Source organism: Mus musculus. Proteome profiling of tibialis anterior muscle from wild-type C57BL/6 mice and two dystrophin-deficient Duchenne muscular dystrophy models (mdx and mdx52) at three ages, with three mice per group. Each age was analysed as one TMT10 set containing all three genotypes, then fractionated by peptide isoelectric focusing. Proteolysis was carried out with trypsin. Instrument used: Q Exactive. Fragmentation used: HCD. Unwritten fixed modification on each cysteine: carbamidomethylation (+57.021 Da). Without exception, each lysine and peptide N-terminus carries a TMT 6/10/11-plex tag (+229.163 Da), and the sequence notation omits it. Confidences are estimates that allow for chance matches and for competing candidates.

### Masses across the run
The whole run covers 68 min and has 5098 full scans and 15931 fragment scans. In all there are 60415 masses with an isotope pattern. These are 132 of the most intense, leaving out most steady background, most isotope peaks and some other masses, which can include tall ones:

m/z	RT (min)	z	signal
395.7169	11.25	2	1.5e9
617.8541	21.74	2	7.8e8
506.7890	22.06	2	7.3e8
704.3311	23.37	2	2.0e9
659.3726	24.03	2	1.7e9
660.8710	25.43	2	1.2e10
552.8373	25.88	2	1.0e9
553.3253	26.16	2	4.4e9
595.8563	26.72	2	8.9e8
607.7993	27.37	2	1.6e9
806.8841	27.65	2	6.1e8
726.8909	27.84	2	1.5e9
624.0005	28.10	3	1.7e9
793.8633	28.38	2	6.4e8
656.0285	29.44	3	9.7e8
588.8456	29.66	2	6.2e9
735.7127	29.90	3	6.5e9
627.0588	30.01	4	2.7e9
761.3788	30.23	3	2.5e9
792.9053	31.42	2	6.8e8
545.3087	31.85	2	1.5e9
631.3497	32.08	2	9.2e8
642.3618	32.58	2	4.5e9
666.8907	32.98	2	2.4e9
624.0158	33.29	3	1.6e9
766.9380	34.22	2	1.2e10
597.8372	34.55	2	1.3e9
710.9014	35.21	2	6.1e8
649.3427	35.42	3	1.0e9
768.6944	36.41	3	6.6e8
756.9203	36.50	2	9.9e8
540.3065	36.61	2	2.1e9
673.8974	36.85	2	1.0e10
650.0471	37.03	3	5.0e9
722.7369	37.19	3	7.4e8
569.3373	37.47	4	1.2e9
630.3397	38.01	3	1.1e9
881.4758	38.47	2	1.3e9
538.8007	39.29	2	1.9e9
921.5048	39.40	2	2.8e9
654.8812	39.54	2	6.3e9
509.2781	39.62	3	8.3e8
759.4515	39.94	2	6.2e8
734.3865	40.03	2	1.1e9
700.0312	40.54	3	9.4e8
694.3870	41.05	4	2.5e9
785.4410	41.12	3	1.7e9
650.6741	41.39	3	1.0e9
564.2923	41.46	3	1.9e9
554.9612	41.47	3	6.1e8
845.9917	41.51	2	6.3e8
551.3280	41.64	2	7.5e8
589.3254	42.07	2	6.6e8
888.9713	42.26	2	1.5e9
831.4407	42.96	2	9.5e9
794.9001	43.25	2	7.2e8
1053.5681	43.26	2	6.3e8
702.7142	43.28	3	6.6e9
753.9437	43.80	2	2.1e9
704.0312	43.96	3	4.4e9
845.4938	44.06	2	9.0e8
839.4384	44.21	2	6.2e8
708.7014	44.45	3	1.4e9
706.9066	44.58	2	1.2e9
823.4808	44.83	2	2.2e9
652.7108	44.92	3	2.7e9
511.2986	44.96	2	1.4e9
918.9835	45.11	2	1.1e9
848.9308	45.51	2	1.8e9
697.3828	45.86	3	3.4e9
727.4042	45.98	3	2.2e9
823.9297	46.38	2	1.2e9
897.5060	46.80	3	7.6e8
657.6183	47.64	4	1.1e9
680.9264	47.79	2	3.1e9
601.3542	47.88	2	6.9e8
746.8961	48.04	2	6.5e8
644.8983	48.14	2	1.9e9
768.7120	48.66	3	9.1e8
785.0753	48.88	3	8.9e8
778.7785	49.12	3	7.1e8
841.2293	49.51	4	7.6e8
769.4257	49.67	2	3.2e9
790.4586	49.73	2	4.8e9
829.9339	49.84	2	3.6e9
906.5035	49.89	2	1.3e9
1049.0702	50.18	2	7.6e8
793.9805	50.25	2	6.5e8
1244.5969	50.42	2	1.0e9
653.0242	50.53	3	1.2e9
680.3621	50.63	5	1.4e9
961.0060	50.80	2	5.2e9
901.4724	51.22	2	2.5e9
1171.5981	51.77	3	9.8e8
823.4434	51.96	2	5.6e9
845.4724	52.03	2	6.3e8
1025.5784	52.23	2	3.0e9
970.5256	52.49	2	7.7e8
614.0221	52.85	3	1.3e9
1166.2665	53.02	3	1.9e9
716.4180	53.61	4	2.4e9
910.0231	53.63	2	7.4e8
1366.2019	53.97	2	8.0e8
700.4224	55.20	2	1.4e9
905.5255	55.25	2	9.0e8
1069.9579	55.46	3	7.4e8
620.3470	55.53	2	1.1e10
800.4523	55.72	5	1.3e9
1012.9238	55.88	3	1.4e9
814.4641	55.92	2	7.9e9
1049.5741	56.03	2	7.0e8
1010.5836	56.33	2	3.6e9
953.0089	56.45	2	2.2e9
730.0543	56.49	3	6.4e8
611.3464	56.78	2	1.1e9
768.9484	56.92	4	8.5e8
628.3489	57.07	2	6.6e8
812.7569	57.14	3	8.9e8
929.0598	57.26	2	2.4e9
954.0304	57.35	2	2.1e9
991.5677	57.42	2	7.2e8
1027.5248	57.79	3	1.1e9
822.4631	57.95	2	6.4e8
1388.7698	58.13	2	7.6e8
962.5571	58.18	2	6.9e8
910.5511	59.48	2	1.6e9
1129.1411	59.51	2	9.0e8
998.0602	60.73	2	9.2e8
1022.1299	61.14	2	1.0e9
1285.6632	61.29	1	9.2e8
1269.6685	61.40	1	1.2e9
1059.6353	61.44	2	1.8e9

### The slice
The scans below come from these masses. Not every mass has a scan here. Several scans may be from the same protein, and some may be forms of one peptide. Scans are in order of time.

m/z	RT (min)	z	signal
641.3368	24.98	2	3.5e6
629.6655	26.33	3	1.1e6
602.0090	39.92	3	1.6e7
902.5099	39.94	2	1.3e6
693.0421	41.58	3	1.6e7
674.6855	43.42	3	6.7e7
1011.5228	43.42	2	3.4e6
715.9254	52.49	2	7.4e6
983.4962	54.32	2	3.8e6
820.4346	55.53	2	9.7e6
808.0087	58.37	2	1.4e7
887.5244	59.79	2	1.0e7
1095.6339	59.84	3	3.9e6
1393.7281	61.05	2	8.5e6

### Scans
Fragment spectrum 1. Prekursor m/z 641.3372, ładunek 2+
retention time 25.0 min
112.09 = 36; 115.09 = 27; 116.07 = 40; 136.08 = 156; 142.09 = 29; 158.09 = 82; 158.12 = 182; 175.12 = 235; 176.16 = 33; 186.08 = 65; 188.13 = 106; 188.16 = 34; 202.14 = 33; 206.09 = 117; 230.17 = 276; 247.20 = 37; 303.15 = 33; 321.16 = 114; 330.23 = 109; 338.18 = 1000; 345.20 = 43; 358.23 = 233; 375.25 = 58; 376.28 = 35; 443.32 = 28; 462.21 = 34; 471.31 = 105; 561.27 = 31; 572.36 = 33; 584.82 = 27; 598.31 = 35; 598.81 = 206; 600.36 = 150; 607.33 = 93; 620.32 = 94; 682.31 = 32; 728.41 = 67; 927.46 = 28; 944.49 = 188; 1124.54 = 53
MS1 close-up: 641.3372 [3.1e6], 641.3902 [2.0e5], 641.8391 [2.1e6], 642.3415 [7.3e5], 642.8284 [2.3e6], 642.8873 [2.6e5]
Assigned peaks:
immonium R-NH3	112.09
immonium Y	136.08
y1-NH3	158.09
y1	175.12
tag ion	230.17
y2-NH3	321.16
a1	330.23
y2	338.18
b1	358.23
a2	443.32
b2	471.31
a3	572.36
b3	600.36
y5	682.31
b4	728.41
b6-NH3	927.46
b6	944.49
First choice: QLEQTDYR
Estimated confidence: 99%

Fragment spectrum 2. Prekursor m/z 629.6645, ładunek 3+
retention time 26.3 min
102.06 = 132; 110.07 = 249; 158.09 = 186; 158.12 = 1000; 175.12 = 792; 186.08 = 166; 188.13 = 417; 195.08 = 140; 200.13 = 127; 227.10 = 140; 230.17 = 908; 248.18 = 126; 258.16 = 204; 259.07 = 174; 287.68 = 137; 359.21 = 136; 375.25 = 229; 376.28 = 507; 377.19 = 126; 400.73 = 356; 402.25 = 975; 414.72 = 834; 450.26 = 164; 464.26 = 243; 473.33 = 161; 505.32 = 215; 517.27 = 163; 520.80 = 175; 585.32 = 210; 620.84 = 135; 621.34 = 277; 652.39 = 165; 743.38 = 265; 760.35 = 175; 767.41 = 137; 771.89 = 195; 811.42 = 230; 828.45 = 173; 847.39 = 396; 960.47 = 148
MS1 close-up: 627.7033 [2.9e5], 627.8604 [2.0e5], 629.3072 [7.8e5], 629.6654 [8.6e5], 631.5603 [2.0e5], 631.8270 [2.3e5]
Assigned peaks:
immonium E	102.06
y1-NH3	158.09
y1	175.12
int(PE)	227.10
tag ion	230.17
b2++	258.16
b1	359.21
y4	402.25
b5++	414.72
b6++	464.26
y5	517.27
b7++	520.80
b3-NH3	585.32
b10++	621.34
b12++	743.38
y8	760.35
b13++	771.89
b5-NH3	811.42
b5	828.45
y9	847.39
y10	960.47
First choice: ERSPEVLSGGEDGAVR
Estimated confidence: 99%

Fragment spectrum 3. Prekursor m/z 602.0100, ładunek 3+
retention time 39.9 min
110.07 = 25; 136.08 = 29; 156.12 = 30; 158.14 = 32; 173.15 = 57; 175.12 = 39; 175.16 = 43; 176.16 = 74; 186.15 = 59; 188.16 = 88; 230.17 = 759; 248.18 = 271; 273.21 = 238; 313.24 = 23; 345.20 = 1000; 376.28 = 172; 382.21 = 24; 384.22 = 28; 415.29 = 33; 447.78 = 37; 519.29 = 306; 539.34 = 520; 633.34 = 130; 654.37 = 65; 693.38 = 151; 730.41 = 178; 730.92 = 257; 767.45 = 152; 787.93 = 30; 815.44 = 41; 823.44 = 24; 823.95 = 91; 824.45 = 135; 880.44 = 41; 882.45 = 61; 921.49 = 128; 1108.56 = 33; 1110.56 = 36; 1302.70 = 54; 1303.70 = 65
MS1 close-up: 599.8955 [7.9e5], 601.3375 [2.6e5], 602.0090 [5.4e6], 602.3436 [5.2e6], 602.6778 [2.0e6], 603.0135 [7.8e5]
Assigned peaks:
immonium Y	136.08
tag ion	230.17
y1	376.28
b5++	519.29
y2	539.34
b7++	633.34
y3	654.37
y4	767.45
First choice: TGKEM[Dioxidation]LDYK
Estimated confidence: 85%

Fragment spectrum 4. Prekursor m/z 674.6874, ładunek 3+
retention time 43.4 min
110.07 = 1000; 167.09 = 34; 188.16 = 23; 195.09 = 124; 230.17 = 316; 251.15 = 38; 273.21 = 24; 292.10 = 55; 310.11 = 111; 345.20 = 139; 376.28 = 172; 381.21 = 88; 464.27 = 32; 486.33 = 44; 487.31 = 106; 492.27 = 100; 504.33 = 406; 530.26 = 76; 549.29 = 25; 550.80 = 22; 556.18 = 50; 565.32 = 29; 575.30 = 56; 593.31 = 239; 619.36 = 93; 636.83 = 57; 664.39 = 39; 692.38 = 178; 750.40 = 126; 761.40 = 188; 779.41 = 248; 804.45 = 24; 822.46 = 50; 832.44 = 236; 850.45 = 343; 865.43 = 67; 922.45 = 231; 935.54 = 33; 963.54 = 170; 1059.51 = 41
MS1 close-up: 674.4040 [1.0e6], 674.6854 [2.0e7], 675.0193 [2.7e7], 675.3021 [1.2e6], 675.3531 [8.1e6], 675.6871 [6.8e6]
Assigned peaks:
immonium H	110.07
int(HG-CO)	167.09
int(HG)	195.09
tag ion	230.17
int(LH)	251.15
int(HGD)	310.11
b1	345.20
y1	376.28
a2	464.27
y2-H2O	486.33
y2-NH3	487.31
b2	492.27
y2	504.33
y7++	530.26
b8++	550.80
a3	565.32
b3-H2O	575.30
b3	593.31
y3	619.36
b10++	636.83
a4	664.39
b4	692.38
y4	750.40
b5-H2O	761.40
b5	779.41
a6	822.46
b6-H2O	832.44
b6	850.45
y5	865.43
y6	922.45
a7	935.54
b7	963.54
y7	1059.51
First choice: DFTVSALHGDMDQK
Estimated confidence: 99%

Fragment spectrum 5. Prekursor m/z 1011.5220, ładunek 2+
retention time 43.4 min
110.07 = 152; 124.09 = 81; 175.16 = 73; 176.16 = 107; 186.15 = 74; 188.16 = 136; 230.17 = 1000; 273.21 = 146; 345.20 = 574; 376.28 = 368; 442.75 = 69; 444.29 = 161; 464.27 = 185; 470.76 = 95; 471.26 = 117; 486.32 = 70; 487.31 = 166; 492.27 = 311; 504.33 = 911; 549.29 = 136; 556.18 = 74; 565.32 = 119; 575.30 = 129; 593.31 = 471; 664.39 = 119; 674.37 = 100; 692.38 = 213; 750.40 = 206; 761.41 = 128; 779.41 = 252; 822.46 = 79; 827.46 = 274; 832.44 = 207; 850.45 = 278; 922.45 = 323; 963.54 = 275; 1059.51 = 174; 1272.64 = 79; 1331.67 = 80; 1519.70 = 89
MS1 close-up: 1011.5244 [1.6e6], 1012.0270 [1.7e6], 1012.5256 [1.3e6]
Same neutral mass as scan 4, at another charge and at about the same time. Recurring here: scan 4's b5, b6, b7, y1, y2, y4, y6 and y7.
Assigned peaks:
immonium H	110.07
tag ion	230.17
b1	345.20
y1	376.28
a2	464.27
y2-H2O	486.32
y2-NH3	487.31
b2	492.27
y2	504.33
a3	565.32
b3-H2O	575.30
b3	593.31
a4	664.39
b4-H2O	674.37
b4	692.38
y4	750.40
b5-H2O	761.41
b5	779.41
a6	822.46
b6-H2O	832.44
b6	850.45
y6	922.45
b7	963.54
y7	1059.51
b10	1272.64
First choice: DFTVSALHGDMDQK
Estimated confidence: 99%

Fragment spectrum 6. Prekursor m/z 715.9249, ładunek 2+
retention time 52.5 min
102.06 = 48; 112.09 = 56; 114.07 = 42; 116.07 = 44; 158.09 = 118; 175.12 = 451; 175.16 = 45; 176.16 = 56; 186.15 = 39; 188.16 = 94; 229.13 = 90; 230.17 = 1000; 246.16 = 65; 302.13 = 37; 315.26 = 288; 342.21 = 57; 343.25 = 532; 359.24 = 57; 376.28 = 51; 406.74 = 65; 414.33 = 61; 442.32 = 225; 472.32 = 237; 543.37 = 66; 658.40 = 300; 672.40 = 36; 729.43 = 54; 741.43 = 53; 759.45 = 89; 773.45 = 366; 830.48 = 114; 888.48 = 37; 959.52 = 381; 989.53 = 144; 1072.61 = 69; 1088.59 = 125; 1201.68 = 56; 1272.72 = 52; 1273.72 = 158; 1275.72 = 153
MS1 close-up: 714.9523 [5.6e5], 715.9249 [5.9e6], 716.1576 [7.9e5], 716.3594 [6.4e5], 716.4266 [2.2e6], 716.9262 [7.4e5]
Assigned peaks:
immonium E	102.06
immonium R-NH3	112.09
y1-NH3	158.09
y1	175.12
y2-NH3	229.13
tag ion	230.17
y2	246.16
int(TAE)	302.13
a1	315.26
y3-NH3	342.21
b1	343.25
y3	359.24
a2	414.33
b2	442.32
y4	472.32
b3	543.37
b4	658.40
y6	672.40
b5-H2O	741.43
b5	759.45
y7	773.45
b6	830.48
y8	888.48
b7	959.52
y9	989.53
b8	1072.61
y10	1088.59
First choice: LVTDTAEILAR
Estimated confidence: 99%

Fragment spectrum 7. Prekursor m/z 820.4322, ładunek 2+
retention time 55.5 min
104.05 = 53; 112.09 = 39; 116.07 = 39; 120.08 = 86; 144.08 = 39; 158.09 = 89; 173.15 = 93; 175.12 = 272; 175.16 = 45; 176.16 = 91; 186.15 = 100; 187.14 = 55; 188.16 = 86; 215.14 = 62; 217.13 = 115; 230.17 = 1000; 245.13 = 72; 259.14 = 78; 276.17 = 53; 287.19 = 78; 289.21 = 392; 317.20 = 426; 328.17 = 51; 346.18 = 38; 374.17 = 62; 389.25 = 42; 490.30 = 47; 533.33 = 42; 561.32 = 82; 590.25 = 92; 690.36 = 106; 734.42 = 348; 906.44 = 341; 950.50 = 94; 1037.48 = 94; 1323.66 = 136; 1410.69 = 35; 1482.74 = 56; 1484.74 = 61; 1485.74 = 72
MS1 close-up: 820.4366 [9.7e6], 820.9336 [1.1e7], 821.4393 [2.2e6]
Assigned peaks:
immonium M	104.05
immonium R-NH3	112.09
immonium F	120.08
y1-NH3	158.09
y1	175.12
int(LT-CO)	187.14
int(LT)	215.14
int(PF-CO)	217.13
tag ion	230.17
int(PF)	245.13
y2-NH3	259.14
y2	276.17
a1	289.21
b1	317.20
int(MLT-H2O)	328.17
int(MLT)	346.18
int(PFE)	374.17
y3	389.25
y4	490.30
a3	533.33
b3	561.32
int(PFETD)	590.25
b4	690.36
y6	734.42
b6	906.44
y8	950.50
b7	1037.48
y11	1323.66
First choice: SPFETDMLTLTR
Estimated confidence: 99%

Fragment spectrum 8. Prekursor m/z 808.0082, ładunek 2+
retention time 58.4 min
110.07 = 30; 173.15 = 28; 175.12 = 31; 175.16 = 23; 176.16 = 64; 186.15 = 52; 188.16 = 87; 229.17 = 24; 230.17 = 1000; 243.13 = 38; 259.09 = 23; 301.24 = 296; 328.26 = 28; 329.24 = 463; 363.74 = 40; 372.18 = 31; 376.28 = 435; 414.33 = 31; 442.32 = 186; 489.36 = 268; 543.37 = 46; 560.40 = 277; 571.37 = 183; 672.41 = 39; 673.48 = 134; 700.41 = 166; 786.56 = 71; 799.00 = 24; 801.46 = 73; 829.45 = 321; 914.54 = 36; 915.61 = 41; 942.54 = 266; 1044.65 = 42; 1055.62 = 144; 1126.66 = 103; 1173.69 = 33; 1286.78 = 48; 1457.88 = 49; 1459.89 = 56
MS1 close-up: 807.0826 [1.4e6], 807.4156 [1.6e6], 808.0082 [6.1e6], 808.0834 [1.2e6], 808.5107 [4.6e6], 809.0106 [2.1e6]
Assigned peaks:
tag ion	230.17
int(LE)	243.13
int(EE)	259.09
a1	301.24
b1	329.24
int(LEE)	372.18
y1	376.28
a2	414.33
b2	442.32
y2	489.36
a3	543.37
y3	560.40
b3	571.37
a4	672.41
y4	673.48
b4	700.41
y5	786.56
p-H2O++	799.00
a5	801.46
b5	829.45
a6	914.54
y6	915.61
b6	942.54
y7	1044.65
b7	1055.62
b8	1126.66
y8	1173.69
y9	1286.78
First choice: VLEEELLALK
Estimated confidence: 99%

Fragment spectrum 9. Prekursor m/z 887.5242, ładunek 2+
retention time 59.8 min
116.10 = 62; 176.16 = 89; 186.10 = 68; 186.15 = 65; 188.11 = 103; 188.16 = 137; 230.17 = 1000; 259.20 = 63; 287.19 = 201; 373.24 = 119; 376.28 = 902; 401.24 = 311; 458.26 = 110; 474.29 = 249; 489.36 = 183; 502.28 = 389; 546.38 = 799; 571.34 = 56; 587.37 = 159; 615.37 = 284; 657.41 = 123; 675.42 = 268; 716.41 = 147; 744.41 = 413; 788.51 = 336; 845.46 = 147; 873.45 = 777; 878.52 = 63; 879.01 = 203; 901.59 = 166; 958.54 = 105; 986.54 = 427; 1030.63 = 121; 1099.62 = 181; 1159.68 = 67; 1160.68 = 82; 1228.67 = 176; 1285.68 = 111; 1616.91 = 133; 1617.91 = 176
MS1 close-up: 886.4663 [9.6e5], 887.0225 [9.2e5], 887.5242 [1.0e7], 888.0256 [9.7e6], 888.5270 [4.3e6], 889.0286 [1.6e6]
Assigned peaks:
tag ion	230.17
a1	259.20
b1	287.19
a2	373.24
y1	376.28
b2	401.24
a3	474.29
y2	489.36
b3	502.28
y3	546.38
y8-H2O++	571.34
a4	587.37
b4	615.37
y4-H2O	657.41
y4	675.42
a5	716.41
b5	744.41
y5	788.51
a6	845.46
b6	873.45
p-H2O++	878.52
p-NH3++	879.01
y6	901.59
a7	958.54
b7	986.54
y7	1030.63
b8	1099.62
y8	1159.68
y8 isotope	1160.68
b9	1228.67
b10	1285.68
First choice: GNTLEEILEGLK
Estimated confidence: 99%

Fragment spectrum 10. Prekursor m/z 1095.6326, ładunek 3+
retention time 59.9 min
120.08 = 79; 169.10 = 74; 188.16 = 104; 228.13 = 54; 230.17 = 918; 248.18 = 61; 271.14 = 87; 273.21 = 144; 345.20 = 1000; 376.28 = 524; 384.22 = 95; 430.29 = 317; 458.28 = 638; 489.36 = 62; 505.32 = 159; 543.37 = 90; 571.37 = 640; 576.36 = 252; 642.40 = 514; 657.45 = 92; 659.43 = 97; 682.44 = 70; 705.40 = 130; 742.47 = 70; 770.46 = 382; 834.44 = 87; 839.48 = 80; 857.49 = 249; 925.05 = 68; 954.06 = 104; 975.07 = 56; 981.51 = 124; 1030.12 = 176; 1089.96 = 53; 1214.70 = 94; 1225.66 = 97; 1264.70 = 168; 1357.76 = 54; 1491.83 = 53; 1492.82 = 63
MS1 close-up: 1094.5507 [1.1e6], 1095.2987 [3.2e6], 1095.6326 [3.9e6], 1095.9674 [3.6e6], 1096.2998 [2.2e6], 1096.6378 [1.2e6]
Assigned peaks:
immonium F	120.08
int(PA)	169.10
int(NI)	228.13
tag ion	230.17
b1	345.20
y1	376.28
a2	430.29
b2	458.28
y2	505.32
a3	543.37
b3	571.37
y3	576.36
b4	642.40
int(PLKN)	682.44
y4	705.40
a5	742.47
b5	770.46
y5	834.44
b6-H2O	839.48
b6	857.49
y12++	925.05
b14++	954.06
y6	981.51
y14++	1030.12
b10	1225.66
y9	1264.70
y11	1491.83
y11 isotope	1492.82
First choice: DILAQSPAAEPLKNIGILFEEAEK selected as M+1
Estimated confidence: 99%

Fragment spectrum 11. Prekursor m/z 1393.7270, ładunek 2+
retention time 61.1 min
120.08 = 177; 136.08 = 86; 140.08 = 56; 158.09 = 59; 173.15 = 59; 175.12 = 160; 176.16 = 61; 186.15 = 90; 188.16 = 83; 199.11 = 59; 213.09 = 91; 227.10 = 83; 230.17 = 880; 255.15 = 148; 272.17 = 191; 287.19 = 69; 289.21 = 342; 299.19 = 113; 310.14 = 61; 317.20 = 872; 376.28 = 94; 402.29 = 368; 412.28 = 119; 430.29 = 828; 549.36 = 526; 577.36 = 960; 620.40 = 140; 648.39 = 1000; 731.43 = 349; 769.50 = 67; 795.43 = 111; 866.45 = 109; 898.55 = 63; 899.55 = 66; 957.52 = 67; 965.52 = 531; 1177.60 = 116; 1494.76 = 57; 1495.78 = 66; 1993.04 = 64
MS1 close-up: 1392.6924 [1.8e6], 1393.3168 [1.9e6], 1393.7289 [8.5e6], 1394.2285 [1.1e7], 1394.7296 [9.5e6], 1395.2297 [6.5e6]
Assigned peaks:
immonium F	120.08
immonium Y	136.08
y1-NH3	158.09
y1	175.12
int(PE-CO)	199.11
int(PD)	213.09
int(PE)	227.10
tag ion	230.17
y2-NH3	255.15
y2	272.17
a1	289.21
b1	317.20
a2	402.29
b2-H2O	412.28
b2	430.29
a3	549.36
b3	577.36
a4	620.40
b4	648.39
b5-CH4SO	731.43
b5	795.43
y8	866.45
b7-CH4SO	957.52
y9	965.52
y11	1177.60
y14	1494.76
y14 isotope	1495.78
First choice: SLFAM[Oxidation]PETGIGLFPDVGGGYFLPR
Estimated confidence: 90%

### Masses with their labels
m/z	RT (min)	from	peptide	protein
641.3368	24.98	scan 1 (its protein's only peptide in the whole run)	QLEQTDYR	Myd88 (rests on one peptide)
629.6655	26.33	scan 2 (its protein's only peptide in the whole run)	ERSPEVLSGGEDGAVR	Thoc6 (rests on one peptide)
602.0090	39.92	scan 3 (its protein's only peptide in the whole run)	TGKEM[Dioxidation]LDYK	Ubxn4 (rests on one peptide)
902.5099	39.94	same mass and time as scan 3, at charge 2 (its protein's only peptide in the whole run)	TGKEM[Dioxidation]LDYK	Ubxn4 (rests on one peptide)
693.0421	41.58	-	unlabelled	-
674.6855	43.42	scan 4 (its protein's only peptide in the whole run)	DFTVSALHGDMDQK	Eif4a2 (rests on one peptide)
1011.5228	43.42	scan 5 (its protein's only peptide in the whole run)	DFTVSALHGDMDQK	Eif4a2 (rests on one peptide)
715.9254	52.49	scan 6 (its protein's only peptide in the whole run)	LVTDTAEILAR	Zhx2 (rests on one peptide)
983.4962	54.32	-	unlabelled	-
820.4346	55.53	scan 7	SPFETDMLTLTR	Fbp2
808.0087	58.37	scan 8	VLEEELLALK	Hibch
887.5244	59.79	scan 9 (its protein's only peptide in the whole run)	GNTLEEILEGLK	Serpina3m (or a close relative) (rests on one peptide)
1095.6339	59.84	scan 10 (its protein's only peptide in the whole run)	DILAQSPAAEPLKNIGILFEEAEK selected as M+1	Lamb1 (rests on one peptide)
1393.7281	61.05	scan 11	SLFAM[Oxidation]PETGIGLFPDVGGGYFLPR	Hibch

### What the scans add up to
- Scans 8 and 11: 2 peptides of 3-hydroxyisobutyryl-CoA hydrolase, mitochondrial (Hibch, Q8QZS1). These scans cover residues 162-185 and 223-232 of its 385 residues.